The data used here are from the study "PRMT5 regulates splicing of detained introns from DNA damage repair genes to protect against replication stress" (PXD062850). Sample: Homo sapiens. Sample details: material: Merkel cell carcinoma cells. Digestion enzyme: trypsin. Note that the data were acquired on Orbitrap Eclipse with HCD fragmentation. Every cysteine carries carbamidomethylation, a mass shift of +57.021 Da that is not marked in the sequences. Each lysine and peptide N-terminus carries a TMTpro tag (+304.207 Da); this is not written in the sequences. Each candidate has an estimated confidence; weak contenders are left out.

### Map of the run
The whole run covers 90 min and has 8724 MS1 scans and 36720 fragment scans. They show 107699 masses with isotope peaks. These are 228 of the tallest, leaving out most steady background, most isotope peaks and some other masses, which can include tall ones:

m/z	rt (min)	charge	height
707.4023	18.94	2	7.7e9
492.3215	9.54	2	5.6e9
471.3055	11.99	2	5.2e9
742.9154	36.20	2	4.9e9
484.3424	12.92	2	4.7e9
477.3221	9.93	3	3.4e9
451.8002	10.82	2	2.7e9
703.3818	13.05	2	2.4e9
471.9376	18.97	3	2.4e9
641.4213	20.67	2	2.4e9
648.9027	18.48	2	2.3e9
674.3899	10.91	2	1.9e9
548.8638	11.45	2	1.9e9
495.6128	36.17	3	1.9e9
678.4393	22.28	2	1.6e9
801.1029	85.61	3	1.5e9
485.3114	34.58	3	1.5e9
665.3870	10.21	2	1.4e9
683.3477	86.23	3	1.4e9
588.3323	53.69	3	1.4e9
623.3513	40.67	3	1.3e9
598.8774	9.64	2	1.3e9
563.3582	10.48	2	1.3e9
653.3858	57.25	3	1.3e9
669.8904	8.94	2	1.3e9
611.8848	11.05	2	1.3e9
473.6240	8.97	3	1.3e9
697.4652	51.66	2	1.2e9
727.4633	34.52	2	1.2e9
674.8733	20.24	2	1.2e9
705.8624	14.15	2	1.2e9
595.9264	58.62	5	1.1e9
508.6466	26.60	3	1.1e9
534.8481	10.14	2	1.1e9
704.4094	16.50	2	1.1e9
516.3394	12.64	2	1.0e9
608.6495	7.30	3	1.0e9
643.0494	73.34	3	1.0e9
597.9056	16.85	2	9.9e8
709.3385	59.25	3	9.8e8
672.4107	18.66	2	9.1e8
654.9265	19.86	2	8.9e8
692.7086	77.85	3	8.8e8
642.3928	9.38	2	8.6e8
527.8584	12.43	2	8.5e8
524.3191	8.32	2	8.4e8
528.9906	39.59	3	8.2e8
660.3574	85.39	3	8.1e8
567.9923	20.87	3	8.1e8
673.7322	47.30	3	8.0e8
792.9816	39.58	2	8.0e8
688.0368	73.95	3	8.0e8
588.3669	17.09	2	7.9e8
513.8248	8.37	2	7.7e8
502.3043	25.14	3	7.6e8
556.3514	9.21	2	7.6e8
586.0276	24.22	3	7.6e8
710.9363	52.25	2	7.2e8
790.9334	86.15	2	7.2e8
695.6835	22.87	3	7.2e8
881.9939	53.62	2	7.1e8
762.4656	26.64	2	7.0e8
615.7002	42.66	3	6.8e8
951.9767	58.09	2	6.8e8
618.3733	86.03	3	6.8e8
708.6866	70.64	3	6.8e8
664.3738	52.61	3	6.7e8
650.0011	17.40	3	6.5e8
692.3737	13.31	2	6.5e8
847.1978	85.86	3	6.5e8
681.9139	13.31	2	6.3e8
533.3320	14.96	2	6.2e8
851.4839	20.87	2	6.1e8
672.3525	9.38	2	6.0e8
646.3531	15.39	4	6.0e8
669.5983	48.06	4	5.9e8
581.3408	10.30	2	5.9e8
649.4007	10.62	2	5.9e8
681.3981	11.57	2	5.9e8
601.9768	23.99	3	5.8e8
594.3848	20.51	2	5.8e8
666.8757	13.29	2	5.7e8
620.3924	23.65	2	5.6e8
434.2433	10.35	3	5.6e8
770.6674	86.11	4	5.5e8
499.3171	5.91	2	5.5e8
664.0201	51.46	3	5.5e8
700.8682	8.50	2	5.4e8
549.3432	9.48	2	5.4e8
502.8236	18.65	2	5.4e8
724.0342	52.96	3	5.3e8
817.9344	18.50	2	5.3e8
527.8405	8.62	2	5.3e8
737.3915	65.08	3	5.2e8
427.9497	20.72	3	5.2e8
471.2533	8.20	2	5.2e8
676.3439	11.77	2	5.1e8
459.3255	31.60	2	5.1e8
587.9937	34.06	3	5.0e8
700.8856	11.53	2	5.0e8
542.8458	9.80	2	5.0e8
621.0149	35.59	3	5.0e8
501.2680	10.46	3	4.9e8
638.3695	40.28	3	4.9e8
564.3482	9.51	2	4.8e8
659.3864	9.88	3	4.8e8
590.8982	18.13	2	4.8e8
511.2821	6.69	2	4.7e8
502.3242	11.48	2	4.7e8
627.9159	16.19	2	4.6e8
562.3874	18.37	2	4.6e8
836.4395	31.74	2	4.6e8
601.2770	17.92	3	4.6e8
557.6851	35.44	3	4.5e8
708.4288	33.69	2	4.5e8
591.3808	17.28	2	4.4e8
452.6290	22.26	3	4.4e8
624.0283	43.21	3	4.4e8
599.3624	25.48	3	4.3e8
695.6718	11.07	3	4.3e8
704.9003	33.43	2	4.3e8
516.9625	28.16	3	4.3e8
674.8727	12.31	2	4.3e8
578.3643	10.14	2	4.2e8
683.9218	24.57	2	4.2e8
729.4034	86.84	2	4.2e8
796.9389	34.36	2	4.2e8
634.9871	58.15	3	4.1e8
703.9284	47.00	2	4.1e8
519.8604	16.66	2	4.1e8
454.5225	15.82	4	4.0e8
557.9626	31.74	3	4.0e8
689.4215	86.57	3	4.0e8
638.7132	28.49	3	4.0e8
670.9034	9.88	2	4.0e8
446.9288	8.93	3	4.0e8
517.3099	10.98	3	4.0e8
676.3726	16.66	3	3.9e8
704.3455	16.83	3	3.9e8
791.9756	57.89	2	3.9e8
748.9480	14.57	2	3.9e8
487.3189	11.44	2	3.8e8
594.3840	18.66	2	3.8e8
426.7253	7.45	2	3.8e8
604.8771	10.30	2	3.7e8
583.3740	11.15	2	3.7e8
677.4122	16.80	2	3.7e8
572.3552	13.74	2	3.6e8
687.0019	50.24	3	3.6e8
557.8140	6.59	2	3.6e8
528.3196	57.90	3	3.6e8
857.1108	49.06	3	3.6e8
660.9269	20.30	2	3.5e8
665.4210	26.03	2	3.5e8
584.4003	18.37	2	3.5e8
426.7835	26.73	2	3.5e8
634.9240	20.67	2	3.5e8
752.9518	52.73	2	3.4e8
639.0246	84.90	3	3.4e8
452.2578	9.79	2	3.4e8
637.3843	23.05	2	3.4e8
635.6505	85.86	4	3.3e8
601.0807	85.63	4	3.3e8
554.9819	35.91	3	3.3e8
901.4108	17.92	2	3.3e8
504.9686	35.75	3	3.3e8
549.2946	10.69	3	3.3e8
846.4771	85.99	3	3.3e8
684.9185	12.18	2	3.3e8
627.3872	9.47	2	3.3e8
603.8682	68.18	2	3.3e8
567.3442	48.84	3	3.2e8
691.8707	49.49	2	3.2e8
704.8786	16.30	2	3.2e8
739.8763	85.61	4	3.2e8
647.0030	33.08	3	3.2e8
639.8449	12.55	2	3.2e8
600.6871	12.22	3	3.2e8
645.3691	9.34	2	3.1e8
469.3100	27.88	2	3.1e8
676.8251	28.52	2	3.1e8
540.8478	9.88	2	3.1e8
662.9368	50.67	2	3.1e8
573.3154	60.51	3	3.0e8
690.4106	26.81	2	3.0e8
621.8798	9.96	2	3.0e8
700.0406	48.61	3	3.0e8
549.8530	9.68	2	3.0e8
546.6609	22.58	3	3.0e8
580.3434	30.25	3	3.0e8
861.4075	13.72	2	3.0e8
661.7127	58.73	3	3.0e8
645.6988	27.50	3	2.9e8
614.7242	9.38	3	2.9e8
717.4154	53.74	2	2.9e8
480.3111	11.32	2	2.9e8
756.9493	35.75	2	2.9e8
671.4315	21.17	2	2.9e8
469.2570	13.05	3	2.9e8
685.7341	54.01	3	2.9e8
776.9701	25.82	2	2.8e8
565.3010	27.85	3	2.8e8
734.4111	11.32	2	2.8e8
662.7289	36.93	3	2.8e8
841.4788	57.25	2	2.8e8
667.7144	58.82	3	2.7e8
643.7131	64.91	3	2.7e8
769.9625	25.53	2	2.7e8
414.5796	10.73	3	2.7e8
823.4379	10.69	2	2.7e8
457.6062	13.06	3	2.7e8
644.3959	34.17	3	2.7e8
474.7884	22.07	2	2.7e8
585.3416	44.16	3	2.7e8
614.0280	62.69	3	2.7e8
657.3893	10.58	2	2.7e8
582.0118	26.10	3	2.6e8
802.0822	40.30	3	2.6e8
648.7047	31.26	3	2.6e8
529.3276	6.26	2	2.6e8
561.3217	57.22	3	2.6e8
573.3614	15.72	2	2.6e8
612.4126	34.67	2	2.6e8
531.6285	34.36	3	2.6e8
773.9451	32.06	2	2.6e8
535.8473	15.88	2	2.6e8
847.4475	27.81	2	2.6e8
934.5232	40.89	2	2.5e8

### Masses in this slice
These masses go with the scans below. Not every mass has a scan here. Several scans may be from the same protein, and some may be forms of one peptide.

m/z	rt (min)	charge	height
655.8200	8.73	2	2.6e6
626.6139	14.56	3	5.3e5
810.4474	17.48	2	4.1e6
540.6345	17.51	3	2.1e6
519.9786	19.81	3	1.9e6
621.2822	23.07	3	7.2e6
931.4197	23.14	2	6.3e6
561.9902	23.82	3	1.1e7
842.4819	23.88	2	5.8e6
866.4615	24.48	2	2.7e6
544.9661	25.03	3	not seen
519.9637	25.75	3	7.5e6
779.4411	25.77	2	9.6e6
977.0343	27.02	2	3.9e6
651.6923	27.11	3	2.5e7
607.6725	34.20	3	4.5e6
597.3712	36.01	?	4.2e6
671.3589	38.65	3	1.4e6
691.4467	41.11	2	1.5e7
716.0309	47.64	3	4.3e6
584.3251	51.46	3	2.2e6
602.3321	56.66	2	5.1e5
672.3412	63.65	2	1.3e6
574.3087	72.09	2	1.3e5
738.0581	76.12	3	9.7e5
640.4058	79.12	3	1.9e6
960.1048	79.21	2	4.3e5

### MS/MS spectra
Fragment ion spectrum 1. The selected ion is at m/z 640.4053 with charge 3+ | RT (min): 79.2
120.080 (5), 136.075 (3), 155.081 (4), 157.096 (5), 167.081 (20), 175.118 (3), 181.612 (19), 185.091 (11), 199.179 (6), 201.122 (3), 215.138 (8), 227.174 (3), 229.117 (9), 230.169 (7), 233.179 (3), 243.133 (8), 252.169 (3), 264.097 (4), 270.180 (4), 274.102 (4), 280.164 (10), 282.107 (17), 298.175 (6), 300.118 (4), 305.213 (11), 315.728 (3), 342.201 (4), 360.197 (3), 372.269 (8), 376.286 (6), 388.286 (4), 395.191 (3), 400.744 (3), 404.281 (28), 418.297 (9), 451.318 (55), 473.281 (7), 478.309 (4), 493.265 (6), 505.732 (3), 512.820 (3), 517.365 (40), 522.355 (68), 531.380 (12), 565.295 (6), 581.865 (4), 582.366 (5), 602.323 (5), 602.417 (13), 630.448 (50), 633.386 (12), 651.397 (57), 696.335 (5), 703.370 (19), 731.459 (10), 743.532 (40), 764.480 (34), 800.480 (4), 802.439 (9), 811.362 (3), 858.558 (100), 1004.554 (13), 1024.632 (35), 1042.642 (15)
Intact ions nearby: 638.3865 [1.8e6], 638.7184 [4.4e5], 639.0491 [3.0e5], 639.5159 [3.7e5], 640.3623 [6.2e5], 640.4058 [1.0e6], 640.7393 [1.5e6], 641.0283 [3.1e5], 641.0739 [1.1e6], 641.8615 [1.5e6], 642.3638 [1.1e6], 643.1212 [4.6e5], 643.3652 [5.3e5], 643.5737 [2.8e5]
Interpretation: VILLDPSIIEAK
Estimated confidence: firm, 99%
Other contenders: none
Source protein: Sperm-associated antigen 1 (SPAG1, Q07617)
Annotated peaks:
int(PS-CO) 157.10
int(PS-H2O) 167.08
int(PS) 185.09
int(IL-CO) 199.18
int(SI) 201.12
int(IE-CO) 215.14
int(IL) 227.17
int(LD) 229.12
int(IE) 243.13
int(PSI-H2O) 280.16
int(DPS-H2O) 282.11
int(PSI) 298.18
int(DPS) 300.12
cleaved tag 305.21
int(LLD) 342.20
a(1) 376.29
b(1) 404.28
y(1) 451.32
b(2) 517.37
y(2) 522.36
b(3) 630.45
y(3)-H2O 633.39
y(3) 651.40
b(4) 743.53
y(4) 764.48
b(5) 858.56
b(7)-H2O 1024.63
b(7) 1042.64

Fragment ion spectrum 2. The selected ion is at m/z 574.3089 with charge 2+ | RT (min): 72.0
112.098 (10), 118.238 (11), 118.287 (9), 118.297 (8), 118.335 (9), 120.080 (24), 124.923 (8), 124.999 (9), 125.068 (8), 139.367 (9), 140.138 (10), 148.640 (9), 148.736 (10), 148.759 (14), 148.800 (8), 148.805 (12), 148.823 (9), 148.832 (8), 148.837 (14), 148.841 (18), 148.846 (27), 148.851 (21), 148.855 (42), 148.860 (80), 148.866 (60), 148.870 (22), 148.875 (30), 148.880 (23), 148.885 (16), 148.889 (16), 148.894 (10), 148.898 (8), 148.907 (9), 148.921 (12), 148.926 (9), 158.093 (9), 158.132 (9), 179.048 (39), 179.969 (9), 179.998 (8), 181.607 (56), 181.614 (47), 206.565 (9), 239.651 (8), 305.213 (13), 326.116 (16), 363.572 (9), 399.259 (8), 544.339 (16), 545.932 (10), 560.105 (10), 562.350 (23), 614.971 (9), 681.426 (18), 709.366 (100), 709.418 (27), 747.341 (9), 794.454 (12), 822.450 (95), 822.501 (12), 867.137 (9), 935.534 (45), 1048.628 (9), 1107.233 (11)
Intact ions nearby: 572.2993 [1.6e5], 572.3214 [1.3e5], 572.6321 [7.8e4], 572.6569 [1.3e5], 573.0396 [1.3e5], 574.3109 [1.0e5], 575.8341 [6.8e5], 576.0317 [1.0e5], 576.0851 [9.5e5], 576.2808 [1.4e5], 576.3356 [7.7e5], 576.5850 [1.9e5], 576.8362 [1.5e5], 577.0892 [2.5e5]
Interpretation: GISFIFC
Estimated confidence: tentative, 40%
Other contenders: none
Source protein: Disheveled-associated activator of morphogenesis 1 (DAAM1, Q9Y4D1) (or a close relative), if the peptide is right
Annotated peaks:
immonium F 120.08
y(1) 179.05
cleaved tag 305.21
y(2) 326.12
b(3)-H2O 544.34
b(3) 562.35
a(4) 681.43
b(4) 709.42
b(5) 822.50

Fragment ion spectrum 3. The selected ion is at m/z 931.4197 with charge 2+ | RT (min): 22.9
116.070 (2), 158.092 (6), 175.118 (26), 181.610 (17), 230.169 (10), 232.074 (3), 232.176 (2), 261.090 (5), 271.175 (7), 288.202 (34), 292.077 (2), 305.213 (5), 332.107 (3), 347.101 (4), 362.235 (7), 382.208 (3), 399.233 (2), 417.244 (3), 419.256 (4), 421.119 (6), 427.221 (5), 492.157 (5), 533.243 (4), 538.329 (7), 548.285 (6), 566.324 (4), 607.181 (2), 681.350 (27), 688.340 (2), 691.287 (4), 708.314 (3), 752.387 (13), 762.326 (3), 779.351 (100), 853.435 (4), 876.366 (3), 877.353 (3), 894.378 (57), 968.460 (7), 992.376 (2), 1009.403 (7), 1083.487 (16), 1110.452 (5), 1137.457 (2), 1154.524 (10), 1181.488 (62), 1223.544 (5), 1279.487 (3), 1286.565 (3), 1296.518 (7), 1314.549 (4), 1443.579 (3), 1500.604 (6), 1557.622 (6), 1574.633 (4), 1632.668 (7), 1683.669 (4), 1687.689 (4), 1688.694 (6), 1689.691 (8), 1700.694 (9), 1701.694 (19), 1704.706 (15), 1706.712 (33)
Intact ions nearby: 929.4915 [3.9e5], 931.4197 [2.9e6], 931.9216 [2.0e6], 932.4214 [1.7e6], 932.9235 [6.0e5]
Interpretation: GGFDATDDACMELR
Estimated confidence: firm, 99%
Other contenders: none
Source protein: Bromodomain adjacent to zinc finger domain protein 1A (BAZ1A, Q9NRL2)
Annotated peaks:
y(1)-NH3 158.09
y(1) 175.12
int(AC) 232.07
int(ME) 261.09
y(2)-NH3 271.18
y(2) 288.20
int(CM) 292.08
cleaved tag 305.21
int(TDD) 332.11
int(DAC) 347.10
b(1) 362.24
y(3)-H2O 399.23
y(3) 417.24
b(2) 419.26
int(CME) 421.12
int(ACME) 492.16
a(3) 538.33
y(4) 548.29
b(3) 566.32
b(4) 681.35
y(5)-NH3 691.29
y(5) 708.31
b(5) 752.39
y(6)-NH3 762.33
y(6) 779.35
b(6) 853.44
y(7)-H2O 876.37
y(7)-NH3 877.35
y(7) 894.38
b(7) 968.46
y(8)-NH3 992.38
y(8) 1009.40
b(8) 1083.49
y(9) 1110.45
b(9) 1154.52
y(10) 1181.49
y(11)-NH3 1279.49
a(10) 1286.57
y(11) 1296.52
b(10) 1314.55
y(12) 1443.58
y(13) 1500.60
b(12) 1574.63

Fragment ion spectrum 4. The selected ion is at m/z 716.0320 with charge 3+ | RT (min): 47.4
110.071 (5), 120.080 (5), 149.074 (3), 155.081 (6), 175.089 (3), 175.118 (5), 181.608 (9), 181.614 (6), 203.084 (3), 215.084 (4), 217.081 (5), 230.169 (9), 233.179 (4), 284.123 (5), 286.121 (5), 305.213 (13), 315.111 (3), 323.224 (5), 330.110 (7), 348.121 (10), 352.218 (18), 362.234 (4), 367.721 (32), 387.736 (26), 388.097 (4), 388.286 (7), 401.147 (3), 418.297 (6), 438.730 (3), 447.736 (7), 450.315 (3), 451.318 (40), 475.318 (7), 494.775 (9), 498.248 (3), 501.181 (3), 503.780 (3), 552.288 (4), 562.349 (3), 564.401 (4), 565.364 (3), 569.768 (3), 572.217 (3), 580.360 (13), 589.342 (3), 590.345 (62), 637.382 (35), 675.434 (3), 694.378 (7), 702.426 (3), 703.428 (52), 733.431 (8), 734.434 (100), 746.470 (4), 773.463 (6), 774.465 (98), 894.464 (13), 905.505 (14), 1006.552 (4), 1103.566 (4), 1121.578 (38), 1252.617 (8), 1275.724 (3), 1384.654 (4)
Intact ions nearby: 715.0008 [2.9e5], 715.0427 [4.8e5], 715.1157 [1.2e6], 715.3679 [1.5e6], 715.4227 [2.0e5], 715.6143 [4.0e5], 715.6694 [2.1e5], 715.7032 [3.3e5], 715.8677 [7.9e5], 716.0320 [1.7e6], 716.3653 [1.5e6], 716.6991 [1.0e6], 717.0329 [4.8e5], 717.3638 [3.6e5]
Interpretation: GLDIAMTDMCPGEK
Estimated confidence: firm, 99%
Other contenders: none
Source protein: Peptidyl-prolyl cis-trans isomerase FKBP7 (FKBP7, Q9Y680)
Annotated peaks:
int(PG) 155.08
int(AM-CO) 175.09
int(AM) 203.08
int(TD) 217.08
int(PGE) 284.12
cleaved tag 305.21
int(CPG) 315.11
int(MTD-H2O) 330.11
int(MTD) 348.12
b(1) 362.23
y(4)++ 367.72
y(5)-H2O++ 438.73
y(5)++ 447.74
y(1) 451.32
b(2) 475.32
a(3) 562.35
y(2) 580.36
b(3) 590.35
y(3) 637.38
a(4) 675.43
b(4) 703.43
y(4) 734.43
a(5) 746.47
b(5) 774.47
y(5) 894.46
b(6) 905.51
b(7) 1006.55
b(8)-H2O 1103.57
b(8) 1121.58
b(9) 1252.62

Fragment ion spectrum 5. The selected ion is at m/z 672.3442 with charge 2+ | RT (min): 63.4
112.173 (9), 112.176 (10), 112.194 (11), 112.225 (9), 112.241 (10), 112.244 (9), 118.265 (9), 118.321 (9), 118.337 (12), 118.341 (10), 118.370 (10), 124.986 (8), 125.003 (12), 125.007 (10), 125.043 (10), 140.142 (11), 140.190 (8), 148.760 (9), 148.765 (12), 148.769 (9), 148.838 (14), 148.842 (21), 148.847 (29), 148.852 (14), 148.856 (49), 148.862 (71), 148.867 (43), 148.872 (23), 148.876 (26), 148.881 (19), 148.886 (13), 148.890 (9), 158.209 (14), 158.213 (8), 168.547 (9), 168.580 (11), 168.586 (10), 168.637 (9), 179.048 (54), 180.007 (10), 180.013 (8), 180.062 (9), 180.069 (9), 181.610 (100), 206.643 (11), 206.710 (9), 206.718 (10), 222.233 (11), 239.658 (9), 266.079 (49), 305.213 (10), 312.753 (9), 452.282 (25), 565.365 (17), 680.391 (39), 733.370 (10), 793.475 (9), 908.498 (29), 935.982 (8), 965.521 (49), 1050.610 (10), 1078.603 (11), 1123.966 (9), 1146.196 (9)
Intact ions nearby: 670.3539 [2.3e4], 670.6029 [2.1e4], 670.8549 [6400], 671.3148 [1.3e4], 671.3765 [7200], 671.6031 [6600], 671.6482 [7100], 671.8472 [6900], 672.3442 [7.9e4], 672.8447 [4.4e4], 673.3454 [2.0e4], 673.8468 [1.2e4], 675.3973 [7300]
Interpretation: FIDLDGLSC
Estimated confidence: firm, 99%
Other contenders: none
Source protein: Disheveled-associated activator of morphogenesis 1 (DAAM1, Q9Y4D1)
Annotated peaks:
y(1) 179.05
y(2) 266.08
cleaved tag 305.21
b(1) 452.28
b(2) 565.37
b(3) 680.39
b(4) 793.48
b(5) 908.50
b(6) 965.52
a(7) 1050.61
b(7) 1078.60

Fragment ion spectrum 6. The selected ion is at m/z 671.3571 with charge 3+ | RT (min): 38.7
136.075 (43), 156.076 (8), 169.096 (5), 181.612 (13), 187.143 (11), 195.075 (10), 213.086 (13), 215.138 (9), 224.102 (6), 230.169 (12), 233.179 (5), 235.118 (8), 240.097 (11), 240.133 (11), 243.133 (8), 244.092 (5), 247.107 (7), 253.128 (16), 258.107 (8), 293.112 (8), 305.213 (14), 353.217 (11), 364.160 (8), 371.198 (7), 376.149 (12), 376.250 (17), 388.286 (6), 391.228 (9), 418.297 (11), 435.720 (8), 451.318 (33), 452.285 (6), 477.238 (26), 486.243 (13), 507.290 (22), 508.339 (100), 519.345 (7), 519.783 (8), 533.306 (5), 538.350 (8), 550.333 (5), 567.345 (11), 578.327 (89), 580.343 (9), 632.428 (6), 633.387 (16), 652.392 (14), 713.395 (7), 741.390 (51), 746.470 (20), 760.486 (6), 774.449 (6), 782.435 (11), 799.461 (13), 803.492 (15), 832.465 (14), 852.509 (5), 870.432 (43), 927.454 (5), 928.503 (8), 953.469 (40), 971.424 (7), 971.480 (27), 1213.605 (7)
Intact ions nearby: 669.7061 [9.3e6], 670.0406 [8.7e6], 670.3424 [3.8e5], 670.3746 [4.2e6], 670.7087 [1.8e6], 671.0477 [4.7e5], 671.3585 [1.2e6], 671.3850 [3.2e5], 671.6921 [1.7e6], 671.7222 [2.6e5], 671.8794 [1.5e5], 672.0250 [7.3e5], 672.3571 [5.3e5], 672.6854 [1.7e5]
Interpretation: AMAYETLEQYGK
Estimated confidence: firm, 99%
Other contenders: none
Source protein: Sperm-associated antigen 1 (SPAG1, Q07617)
Annotated peaks:
immonium Y 136.08
int(TL-CO) 187.14
int(TL) 215.14
int(EQ-H2O) 240.10
int(LE) 243.13
int(EQ) 258.11
int(YE) 293.11
cleaved tag 305.21
b(1) 376.25
y(1) 451.32
b(2) 507.29
y(2) 508.34
a(3) 550.33
b(3) 578.33
a(4) 713.40
b(4) 741.39
y(4)-NH3 782.44
y(4) 799.46
b(5) 870.43
y(5) 928.50
b(6)-H2O 953.47
b(6) 971.48
b(8) 1213.61

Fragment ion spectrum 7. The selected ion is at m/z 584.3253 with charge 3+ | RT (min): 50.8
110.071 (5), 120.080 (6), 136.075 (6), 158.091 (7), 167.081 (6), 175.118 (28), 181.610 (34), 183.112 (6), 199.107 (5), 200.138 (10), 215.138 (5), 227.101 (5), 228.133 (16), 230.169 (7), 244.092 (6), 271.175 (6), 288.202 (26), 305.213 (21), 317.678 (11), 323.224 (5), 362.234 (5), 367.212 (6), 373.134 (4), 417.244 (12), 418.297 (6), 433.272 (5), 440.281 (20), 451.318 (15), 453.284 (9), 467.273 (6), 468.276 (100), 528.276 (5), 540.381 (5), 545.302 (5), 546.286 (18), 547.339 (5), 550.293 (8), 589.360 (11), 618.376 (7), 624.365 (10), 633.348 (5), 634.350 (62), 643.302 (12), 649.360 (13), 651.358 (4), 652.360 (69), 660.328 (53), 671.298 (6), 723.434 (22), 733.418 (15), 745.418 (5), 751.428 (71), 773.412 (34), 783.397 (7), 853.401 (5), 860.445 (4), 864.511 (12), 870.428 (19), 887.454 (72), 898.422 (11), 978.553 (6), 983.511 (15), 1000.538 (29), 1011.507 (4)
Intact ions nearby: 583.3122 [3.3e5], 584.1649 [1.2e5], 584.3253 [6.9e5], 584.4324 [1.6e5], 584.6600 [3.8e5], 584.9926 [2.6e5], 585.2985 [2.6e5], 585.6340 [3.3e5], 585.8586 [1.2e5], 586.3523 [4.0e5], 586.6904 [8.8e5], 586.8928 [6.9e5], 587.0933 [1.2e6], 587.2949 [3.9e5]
Interpretation: YPSVLNLNEELR
Estimated confidence: firm, 99%
Other contenders: none
Source protein: Disheveled-associated activator of morphogenesis 1 (DAAM1, Q9Y4D1)
Annotated peaks:
immonium Y 136.08
y(1)-NH3 158.09
y(1) 175.12
int(LN-CO) 200.14
int(LN) 228.13
int(NE) 244.09
y(2)-NH3 271.18
y(2) 288.20
cleaved tag 305.21
int(NEE) 373.13
y(3) 417.24
a(1) 440.28
b(1) 468.28
y(4)-H2O 528.28
y(4) 546.29
a(3) 624.37
y(11)-H2O++ 633.35
b(3)-H2O 634.35
y(5)-NH3 643.30
b(3) 652.36
y(5) 660.33
a(4) 723.43
b(4)-H2O 733.42
b(4) 751.43
y(6) 773.41
b(5) 864.51
y(7)-NH3 870.43
y(7) 887.45
b(6) 978.55
y(8)-NH3 983.51
y(8) 1000.54

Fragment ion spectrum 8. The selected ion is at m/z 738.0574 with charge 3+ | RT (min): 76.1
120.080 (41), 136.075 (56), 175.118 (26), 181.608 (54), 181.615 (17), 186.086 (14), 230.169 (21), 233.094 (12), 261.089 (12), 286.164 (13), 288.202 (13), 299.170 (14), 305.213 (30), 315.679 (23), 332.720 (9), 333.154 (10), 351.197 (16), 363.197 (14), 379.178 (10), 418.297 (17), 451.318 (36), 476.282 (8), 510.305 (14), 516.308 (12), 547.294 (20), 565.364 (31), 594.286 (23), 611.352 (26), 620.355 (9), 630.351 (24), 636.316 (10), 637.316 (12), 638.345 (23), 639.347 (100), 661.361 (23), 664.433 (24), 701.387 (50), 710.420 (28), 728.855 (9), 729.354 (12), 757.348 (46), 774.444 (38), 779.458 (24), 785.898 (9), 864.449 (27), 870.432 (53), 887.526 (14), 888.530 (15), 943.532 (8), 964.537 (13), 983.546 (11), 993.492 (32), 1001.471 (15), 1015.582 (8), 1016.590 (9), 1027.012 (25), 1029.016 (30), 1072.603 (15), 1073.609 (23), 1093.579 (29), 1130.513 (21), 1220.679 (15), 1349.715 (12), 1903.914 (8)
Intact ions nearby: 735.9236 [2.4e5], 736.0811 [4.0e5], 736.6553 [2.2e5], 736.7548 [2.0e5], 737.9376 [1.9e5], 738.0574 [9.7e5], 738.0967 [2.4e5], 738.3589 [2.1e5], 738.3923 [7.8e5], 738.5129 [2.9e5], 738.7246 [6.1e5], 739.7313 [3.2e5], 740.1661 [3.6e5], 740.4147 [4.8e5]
Interpretation: PNNAYEFGQIINALSTR
Estimated confidence: firm, 99%
Other contenders: none
Source protein: Sperm-associated antigen 1 (SPAG1, Q07617)
Annotated peaks:
immonium F 120.08
immonium Y 136.08
y(1) 175.12
int(GQI) 299.17
cleaved tag 305.21
int(FGQ) 333.15
y(3) 363.20
y(4) 476.28
b(2) 516.31
b(3) 630.35
y(6) 661.36
b(4) 701.39
y(7) 774.44
b(5) 864.45
y(8) 887.53
y(8) isotope 888.53
b(6) 993.49
y(9) 1015.58
y(9) isotope 1016.59
y(10) 1072.60

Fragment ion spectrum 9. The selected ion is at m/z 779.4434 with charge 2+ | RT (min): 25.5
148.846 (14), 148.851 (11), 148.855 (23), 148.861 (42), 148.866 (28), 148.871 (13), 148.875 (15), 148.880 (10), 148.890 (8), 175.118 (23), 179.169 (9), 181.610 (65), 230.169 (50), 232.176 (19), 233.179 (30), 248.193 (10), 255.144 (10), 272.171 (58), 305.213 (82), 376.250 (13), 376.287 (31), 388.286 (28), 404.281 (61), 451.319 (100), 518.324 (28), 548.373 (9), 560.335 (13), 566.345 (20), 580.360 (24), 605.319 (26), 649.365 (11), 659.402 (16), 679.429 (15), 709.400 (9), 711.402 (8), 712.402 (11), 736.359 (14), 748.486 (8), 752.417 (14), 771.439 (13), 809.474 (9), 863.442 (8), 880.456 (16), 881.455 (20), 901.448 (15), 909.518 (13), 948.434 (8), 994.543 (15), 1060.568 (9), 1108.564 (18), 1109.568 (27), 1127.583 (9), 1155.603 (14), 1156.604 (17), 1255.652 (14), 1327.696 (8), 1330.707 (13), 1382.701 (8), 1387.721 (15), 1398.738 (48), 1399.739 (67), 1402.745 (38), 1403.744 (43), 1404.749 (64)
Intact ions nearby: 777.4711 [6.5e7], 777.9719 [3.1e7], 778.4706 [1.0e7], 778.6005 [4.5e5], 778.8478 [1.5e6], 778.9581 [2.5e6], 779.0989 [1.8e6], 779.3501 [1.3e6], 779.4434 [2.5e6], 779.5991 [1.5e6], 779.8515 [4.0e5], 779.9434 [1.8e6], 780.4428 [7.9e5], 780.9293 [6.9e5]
Interpretation: VNMTELDK
Estimated confidence: firm, 99%
Other contenders: none
Source protein: Disheveled-associated activator of morphogenesis 1 (DAAM1, Q9Y4D1)
Annotated peaks:
cleaved tag 305.21
a(1) 376.29
b(1) 404.28
y(1) 451.32
b(2) 518.32
y(2) 566.35
b(3) 649.37
y(3) 679.43
y(5) 909.52

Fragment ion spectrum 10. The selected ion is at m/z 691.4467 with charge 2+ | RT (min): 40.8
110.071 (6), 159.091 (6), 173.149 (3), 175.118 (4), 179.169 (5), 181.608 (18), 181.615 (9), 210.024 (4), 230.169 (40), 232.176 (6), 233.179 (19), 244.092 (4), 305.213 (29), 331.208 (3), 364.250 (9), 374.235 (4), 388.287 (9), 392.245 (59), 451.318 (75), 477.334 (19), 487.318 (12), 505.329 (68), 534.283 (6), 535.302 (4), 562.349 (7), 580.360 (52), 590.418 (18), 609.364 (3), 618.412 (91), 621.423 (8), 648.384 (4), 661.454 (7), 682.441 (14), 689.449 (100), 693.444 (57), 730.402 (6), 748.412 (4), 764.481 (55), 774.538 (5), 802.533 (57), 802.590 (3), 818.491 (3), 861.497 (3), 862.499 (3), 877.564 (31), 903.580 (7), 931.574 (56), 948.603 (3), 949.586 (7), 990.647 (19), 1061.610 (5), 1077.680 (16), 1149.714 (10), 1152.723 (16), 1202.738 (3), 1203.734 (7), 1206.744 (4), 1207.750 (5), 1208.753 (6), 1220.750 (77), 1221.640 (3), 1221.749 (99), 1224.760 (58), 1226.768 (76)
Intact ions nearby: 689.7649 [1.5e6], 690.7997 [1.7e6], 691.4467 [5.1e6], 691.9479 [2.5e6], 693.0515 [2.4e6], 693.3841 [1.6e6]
Interpretation: SLLALEK
Estimated confidence: good, 90%
Other contenders: SILALEK (speculative, 5%)
I/L variants: identical fragment masses.
Source protein: Disheveled-associated activator of morphogenesis 1 (DAAM1, Q9Y4D1) (or a close relative)
Annotated peaks (top candidate):
cleaved tag 305.21
a(1) 364.25
y(4)-NH3++ 374.24
b(1) 392.25
y(1) 451.32
a(2) 477.33
b(2)-H2O 487.32
b(2) 505.33
y(2)-H2O 562.35
y(2) 580.36
a(3) 590.42
b(3) 618.41
a(4) 661.45
precursor-H2O++ 682.44
b(4) 689.45
y(3) 693.44
y(4) 764.48
a(5) 774.54
b(5) 802.53
y(5) 877.56
a(6) 903.58
b(6) 931.57
y(6) 990.65

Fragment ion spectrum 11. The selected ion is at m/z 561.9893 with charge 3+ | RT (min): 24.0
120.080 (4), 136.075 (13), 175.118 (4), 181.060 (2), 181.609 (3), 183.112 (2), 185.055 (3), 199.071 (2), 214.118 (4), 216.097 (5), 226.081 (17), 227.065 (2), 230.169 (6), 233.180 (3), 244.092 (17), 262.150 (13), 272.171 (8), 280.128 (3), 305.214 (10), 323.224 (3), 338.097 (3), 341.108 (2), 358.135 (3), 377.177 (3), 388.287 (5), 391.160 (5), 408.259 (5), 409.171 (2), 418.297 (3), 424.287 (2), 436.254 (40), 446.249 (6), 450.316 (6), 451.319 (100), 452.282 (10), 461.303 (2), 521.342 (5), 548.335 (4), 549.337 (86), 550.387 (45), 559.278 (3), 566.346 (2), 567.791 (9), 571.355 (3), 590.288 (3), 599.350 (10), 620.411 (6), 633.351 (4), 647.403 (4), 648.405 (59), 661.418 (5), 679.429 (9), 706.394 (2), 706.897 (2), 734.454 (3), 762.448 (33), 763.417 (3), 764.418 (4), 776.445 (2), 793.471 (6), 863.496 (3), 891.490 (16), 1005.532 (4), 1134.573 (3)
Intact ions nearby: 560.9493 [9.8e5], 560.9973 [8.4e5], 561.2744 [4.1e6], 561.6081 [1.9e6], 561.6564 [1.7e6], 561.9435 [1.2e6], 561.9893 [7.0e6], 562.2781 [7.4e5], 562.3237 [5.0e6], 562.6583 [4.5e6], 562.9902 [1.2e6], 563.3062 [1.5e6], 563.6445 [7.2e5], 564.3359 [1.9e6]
Interpretation: MLVNENEVK
Estimated confidence: firm, 99%
Other contenders: none
Source protein: Disheveled-associated activator of morphogenesis 1 (DAAM1, Q9Y4D1)
Annotated peaks:
int(VN) 214.12
int(NE-CO) 216.10
int(NE-H2O) 226.08
int(NE) 244.09
cleaved tag 305.21
int(NEN) 358.14
a(1) 408.26
b(1) 436.25
y(1) 451.32
a(2) 521.34
b(2) 549.34
y(2) 550.39
a(3) 620.41
b(3) 648.41
y(3)-H2O 661.42
y(3) 679.43
a(4) 734.45
b(4) 762.45
y(4)-NH3 776.45
y(4) 793.47
a(5) 863.50
b(5) 891.49
b(6) 1005.53
b(7) 1134.57

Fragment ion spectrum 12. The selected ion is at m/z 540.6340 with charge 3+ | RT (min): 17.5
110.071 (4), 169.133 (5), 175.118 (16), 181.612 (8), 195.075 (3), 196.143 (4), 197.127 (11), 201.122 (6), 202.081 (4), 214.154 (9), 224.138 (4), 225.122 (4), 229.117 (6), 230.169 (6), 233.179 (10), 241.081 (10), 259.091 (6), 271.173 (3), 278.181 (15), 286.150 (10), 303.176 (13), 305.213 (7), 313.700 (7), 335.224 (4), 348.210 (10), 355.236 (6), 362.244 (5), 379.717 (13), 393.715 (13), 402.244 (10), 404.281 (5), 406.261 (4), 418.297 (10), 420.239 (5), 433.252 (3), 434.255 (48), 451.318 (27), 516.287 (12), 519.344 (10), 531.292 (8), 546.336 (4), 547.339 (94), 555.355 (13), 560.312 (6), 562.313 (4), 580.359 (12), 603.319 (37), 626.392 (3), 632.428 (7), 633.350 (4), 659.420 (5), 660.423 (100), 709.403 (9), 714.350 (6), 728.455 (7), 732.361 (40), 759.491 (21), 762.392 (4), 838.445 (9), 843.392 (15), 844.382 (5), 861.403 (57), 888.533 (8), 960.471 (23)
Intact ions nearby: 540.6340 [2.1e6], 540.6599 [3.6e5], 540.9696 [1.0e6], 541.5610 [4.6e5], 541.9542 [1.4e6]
Interpretation: EILVEESNVQR
Estimated confidence: firm, 99%
Other contenders: none
Source protein: Serine/threonine-protein phosphatase 4 catalytic subunit (PPP4C, P60510)
Annotated peaks:
y(1) 175.12
int(VE-CO) 201.12
int(SN) 202.08
int(VE) 229.12
int(EE-H2O) 241.08
int(EE) 259.09
y(2)-NH3 286.15
y(2) 303.18
cleaved tag 305.21
y(3) 402.24
a(1) 406.26
b(1) 434.26
y(4) 516.29
a(2) 519.34
b(2) 547.34
y(5) 603.32
a(3) 632.43
b(3) 660.42
y(6)-H2O 714.35
y(6) 732.36
b(4) 759.49
y(7)-H2O 843.39
y(7)-NH3 844.38
y(7) 861.40
b(5) 888.53
y(8) 960.47

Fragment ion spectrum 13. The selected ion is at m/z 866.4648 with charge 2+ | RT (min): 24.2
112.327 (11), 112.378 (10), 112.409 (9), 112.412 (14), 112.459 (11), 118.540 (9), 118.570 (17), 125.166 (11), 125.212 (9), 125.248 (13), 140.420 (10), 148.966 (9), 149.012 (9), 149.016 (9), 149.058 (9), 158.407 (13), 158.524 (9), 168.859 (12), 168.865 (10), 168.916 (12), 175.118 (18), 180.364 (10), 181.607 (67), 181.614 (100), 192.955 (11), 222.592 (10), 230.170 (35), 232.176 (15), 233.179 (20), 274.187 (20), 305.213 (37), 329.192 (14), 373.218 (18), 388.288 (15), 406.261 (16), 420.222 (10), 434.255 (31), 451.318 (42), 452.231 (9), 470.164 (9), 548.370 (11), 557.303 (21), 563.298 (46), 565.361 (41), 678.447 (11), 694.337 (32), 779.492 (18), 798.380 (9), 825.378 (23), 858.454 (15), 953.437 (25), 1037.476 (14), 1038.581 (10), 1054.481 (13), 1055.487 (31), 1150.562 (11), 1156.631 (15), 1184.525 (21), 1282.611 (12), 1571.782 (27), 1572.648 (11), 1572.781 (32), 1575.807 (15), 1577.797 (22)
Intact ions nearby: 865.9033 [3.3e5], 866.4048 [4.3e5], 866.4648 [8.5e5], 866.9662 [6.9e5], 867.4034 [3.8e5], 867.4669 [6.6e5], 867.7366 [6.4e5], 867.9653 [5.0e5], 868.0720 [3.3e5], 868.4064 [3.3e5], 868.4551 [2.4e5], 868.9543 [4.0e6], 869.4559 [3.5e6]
Interpretation: EEMMQTLNK
Estimated confidence: firm, 99%
Other contenders: none
Source protein: Disheveled-associated activator of morphogenesis 1 (DAAM1, Q9Y4D1)
Annotated peaks:
cleaved tag 305.21
a(1) 406.26
b(1) 434.26
y(1) 451.32
b(2) 563.30
y(2) 565.36
y(3) 678.45
b(3) 694.34
y(4) 779.49
b(4) 825.38
b(5) 953.44
y(6) 1038.58
b(6) 1054.48

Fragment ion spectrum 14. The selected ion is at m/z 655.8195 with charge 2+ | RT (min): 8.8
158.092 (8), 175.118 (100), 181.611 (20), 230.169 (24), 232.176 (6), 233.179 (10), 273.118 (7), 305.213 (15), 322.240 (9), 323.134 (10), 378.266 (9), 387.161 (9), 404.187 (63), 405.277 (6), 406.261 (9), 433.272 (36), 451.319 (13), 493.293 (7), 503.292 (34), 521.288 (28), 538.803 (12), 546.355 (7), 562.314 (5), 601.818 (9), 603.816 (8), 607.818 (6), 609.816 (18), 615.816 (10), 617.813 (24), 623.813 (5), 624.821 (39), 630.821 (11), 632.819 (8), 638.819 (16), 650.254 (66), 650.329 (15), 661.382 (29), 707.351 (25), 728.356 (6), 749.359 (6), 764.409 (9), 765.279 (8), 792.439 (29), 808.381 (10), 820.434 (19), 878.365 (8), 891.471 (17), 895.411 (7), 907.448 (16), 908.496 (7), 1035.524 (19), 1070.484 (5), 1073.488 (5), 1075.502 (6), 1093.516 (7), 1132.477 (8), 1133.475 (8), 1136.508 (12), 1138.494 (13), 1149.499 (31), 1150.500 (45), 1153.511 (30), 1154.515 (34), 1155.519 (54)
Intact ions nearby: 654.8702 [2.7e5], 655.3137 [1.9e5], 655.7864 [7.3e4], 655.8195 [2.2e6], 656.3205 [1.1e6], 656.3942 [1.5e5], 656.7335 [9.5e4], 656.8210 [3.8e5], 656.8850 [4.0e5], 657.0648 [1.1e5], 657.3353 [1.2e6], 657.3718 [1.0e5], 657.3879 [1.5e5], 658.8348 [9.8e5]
Interpretation: QIDMDNDR
Estimated confidence: firm, 99%
Other contenders: none
Source protein: Peptidyl-prolyl cis-trans isomerase FKBP7 (FKBP7, Q9Y680)
Annotated peaks:
y(1)-NH3 158.09
y(1) 175.12
y(2)-NH3 273.12
cleaved tag 305.21
y(3)-NH3 387.16
y(3) 404.19
a(1) 405.28
b(1) 433.27
b(2) 546.36
y(5) 650.25
b(3) 661.38
y(6) 765.28
y(7) 878.37
b(5) 907.45
b(7) 1136.51

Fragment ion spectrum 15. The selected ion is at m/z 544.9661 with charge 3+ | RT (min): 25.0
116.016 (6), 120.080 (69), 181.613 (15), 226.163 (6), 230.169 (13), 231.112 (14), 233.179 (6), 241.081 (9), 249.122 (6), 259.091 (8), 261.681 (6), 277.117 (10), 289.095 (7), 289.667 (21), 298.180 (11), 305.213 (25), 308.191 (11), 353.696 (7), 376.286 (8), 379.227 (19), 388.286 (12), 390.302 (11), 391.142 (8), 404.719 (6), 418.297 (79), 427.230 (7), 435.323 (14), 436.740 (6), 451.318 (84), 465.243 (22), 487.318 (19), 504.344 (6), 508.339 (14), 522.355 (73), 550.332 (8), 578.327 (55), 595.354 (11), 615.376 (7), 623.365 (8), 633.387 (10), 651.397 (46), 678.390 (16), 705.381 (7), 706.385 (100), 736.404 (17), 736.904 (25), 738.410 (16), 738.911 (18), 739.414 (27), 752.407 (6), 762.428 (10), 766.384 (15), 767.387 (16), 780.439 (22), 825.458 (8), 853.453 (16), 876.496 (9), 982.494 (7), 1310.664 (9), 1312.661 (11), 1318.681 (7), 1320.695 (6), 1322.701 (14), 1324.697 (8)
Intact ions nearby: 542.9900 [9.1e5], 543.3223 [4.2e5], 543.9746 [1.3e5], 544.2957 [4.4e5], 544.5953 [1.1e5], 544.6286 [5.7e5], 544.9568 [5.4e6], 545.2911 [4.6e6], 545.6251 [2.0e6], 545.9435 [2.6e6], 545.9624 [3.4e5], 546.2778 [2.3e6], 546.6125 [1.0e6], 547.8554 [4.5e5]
Interpretation: LCQFEEAK
Estimated confidence: firm, 99%
Other contenders: none
Source protein: Sperm-associated antigen 1 (SPAG1, Q07617)
Annotated peaks:
immonium F 120.08
y(1)++ 226.16
int(EE-H2O) 241.08
int(FE-CO) 249.12
int(EE) 259.09
y(2)++ 261.68
int(FE) 277.12
int(CQ) 289.10
cleaved tag 305.21
a(1) 390.30
b(1) 418.30
y(1) 451.32
y(2)-H2O 504.34
y(2) 522.36
a(2) 550.33
b(2) 578.33
y(3)-H2O 633.39
y(3) 651.40
a(3) 678.39
b(3) 706.39
y(4)-H2O 762.43
y(4) 780.44
a(4) 825.46
b(4) 853.45
b(5) 982.49

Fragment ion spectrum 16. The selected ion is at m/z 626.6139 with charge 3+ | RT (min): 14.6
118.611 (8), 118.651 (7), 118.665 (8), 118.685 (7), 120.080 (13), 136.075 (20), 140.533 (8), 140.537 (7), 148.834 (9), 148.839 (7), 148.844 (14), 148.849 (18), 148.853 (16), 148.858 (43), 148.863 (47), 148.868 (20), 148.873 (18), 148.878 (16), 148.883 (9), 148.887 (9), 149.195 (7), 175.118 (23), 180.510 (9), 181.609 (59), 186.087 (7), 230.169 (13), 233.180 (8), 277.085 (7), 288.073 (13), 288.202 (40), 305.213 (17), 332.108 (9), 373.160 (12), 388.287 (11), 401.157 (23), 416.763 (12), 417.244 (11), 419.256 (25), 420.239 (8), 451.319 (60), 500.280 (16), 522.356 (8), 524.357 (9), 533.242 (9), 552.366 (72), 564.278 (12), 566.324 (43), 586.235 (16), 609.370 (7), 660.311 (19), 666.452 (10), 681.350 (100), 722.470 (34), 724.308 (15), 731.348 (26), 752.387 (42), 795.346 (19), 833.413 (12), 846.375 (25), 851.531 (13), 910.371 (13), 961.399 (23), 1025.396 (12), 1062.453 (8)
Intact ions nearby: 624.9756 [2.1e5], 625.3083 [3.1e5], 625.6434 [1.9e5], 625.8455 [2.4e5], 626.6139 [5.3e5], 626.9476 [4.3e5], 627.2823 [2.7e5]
Against scan 3, this peptide measures about 16.00 Da heavier. The peaks in common include that scan's b(2), b(3), b(4), b(5), y(1), y(2) and y(3). Moved by the same mass: that scan's y(4) to 564.28, y(5) to 724.31, y(6) to 795.35, y(7) to 910.37, y(8) to 1025.40.
Interpretation: GGFDATDDACM[Oxidation]ELR
Estimated confidence: firm, 99%
Other contenders: none
Source protein: Bromodomain adjacent to zinc finger domain protein 1A (BAZ1A, Q9NRL2)
Annotated peaks:
immonium F 120.08
y(1) 175.12
y(2) 288.20
cleaved tag 305.21
int(TDD) 332.11
y(3) 417.24
b(2) 419.26
y(4)-CH4SO 500.28
y(4) 564.28
b(3) 566.32
y(5)-CH4SO 660.31
b(4) 681.35
y(5) 724.31
y(6)-CH4SO 731.35
b(5) 752.39
y(6) 795.35
y(7)-CH4SO 846.38
y(7) 910.37
y(8)-CH4SO 961.40
y(8) 1025.40
y(9)-CH4SO 1062.45

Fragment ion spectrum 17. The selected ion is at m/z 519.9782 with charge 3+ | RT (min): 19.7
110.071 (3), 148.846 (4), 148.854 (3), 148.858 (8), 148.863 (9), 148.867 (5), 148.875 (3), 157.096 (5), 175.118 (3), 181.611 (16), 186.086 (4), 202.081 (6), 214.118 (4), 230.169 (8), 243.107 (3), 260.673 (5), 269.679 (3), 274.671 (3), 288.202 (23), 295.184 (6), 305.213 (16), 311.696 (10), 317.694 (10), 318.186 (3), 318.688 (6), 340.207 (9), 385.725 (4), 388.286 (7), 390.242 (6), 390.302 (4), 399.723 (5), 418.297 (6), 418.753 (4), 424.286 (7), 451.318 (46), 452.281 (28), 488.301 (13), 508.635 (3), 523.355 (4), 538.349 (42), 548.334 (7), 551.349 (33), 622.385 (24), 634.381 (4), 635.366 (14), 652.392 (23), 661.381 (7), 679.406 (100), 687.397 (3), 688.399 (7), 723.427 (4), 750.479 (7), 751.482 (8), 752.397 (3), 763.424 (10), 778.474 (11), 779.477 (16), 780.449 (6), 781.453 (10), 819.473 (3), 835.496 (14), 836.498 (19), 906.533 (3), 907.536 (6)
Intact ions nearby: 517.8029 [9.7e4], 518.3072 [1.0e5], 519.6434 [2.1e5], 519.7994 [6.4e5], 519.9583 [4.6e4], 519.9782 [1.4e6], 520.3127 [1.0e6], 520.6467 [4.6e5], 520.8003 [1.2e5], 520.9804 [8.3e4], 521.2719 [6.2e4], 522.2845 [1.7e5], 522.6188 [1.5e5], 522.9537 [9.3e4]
Interpretation: FVAGVGANSK
Estimated confidence: firm, 99%
Other contenders: none
Source protein: GTP-binding protein 10 (GTPBP10, A4D1E9)
Annotated peaks:
int(GV) 157.10
int(AN) 186.09
int(NS) 202.08
int(GVG) 214.12
int(GAN) 243.11
y(2)-H2O++ 260.67
y(2)++ 269.68
cleaved tag 305.21
y(3)-H2O++ 317.69
y(3)-NH3++ 318.19
a(1) 424.29
y(1) 451.32
b(1) 452.28
a(2) 523.36
y(2) 538.35
b(2) 551.35
b(3) 622.39
y(3)-H2O 634.38
y(3)-NH3 635.37
y(3) 652.39
b(4) 679.41
y(4) 723.43
a(5) 750.48
y(5)-NH3 763.42
b(5) 778.47
y(5) 780.45
b(6) 835.50
b(7) 906.53

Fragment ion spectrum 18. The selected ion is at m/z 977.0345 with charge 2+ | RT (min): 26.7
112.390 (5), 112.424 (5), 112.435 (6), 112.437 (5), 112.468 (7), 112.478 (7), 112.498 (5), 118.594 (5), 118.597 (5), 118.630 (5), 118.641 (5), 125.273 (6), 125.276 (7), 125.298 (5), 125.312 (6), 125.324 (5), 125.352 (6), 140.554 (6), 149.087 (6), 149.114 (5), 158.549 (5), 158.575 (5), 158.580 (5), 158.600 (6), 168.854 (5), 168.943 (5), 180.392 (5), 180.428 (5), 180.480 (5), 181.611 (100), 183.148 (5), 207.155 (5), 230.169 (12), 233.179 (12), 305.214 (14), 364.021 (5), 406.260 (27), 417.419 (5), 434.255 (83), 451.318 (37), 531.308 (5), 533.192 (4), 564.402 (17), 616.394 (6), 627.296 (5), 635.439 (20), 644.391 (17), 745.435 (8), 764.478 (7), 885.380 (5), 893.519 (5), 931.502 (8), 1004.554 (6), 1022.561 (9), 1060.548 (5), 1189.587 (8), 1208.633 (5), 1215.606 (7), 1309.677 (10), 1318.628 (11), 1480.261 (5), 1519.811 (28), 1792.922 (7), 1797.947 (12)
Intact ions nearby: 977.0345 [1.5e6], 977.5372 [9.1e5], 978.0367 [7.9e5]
Interpretation: EPLTADEEEALK
Estimated confidence: firm, 99%
Other contenders: none
Source protein: Bromodomain adjacent to zinc finger domain protein 1A (BAZ1A, Q9NRL2)
Annotated peaks:
cleaved tag 305.21
a(1) 406.26
b(1) 434.26
y(1) 451.32
b(2) 531.31
y(2) 564.40
a(3) 616.39
int(PLTADE) 627.30
y(3) 635.44
b(3) 644.39
b(4) 745.44
y(4) 764.48
y(5) 893.52
b(6) 931.50
y(6)-H2O 1004.55
y(6) 1022.56
b(7) 1060.55
b(8) 1189.59
y(8) 1208.63
y(9) 1309.68
b(9) 1318.63
y(11) 1519.81

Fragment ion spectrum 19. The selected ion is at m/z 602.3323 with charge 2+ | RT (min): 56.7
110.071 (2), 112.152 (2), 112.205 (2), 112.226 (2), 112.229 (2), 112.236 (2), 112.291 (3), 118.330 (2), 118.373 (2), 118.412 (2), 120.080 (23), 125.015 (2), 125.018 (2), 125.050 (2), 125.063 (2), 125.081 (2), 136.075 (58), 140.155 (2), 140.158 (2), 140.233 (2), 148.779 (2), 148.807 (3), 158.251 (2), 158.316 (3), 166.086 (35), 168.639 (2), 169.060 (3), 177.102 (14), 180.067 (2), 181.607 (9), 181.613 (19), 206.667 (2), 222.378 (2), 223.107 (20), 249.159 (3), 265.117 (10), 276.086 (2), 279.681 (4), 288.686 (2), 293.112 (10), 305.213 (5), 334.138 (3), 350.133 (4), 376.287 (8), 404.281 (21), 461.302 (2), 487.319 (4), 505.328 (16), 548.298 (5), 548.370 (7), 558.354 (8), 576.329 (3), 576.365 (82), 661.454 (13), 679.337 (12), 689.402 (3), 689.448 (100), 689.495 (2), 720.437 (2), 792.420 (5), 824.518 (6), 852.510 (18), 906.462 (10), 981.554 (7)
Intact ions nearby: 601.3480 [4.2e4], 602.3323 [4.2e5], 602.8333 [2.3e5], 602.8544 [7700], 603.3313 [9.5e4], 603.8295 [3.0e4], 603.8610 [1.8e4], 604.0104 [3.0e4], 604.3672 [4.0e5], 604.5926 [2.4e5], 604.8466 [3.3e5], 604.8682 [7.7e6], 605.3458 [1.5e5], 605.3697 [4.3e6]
Interpretation: no reliable match

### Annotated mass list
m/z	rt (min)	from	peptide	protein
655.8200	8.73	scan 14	QIDMDNDR	FKBP7
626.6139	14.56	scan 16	GGFDATDDACM[Oxidation]ELR	BAZ1A
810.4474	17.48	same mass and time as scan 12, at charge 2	EILVEESNVQR	PPP4C
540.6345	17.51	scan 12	EILVEESNVQR	PPP4C
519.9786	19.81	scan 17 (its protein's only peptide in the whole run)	FVAGVGANSK	GTPBP10 (rests on one peptide)
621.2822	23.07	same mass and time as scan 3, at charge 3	GGFDATDDACMELR	BAZ1A
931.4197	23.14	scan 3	GGFDATDDACMELR	BAZ1A
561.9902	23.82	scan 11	MLVNENEVK	DAAM1
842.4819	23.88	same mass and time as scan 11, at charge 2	MLVNENEVK	DAAM1
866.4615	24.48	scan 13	EEMMQTLNK	DAAM1
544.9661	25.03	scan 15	LCQFEEAK	SPAG1
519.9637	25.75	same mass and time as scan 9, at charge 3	VNMTELDK	DAAM1
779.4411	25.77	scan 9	VNMTELDK	DAAM1
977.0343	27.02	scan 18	EPLTADEEEALK	BAZ1A
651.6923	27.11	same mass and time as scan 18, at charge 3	EPLTADEEEALK	BAZ1A
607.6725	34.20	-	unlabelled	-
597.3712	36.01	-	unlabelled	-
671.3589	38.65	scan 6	AMAYETLEQYGK	SPAG1
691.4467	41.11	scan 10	SLLALEK	DAAM1 (or a close relative)
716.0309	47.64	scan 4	GLDIAMTDMCPGEK	FKBP7
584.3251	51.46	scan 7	YPSVLNLNEELR	DAAM1
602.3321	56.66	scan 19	unlabelled	-
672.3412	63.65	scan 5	FIDLDGLSC	DAAM1
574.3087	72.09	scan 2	GISFIFC (only a guess)	DAAM1 (or a close relative), if the peptide is right
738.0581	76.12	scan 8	PNNAYEFGQIINALSTR	SPAG1
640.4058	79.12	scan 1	VILLDPSIIEAK	SPAG1
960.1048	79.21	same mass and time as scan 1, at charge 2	VILLDPSIIEAK	SPAG1

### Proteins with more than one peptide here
- Scans 1, 6, 8 and 15: 4 peptides of Sperm-associated antigen 1 (SPAG1, Q07617). These scans cover residues 528-539, 670-677, 717-728 and 803-819 of its 926 residues.
- Scans 3, 16 and 18: 2 peptides of Bromodomain adjacent to zinc finger domain protein 1A (BAZ1A, Q9NRL2). These scans cover residues 577-590 and 768-779 of its 1556 residues.
- Scans 4 and 14: 2 peptides of Peptidyl-prolyl cis-trans isomerase FKBP7 (FKBP7, Q9Y680). These scans cover residues 95-108 and 156-163 of its 222 residues.
- Scans 5, 7, 9, 10, 11 and 13: 6 peptides of Disheveled-associated activator of morphogenesis 1 (DAAM1, Q9Y4D1). These scans cover residues 118-124, 152-160, 438-446, 481-489, 868-879 and 887-894 of its 1078 residues. 1 of the peptides could also come from a close relative. Scan 2 may belong here too.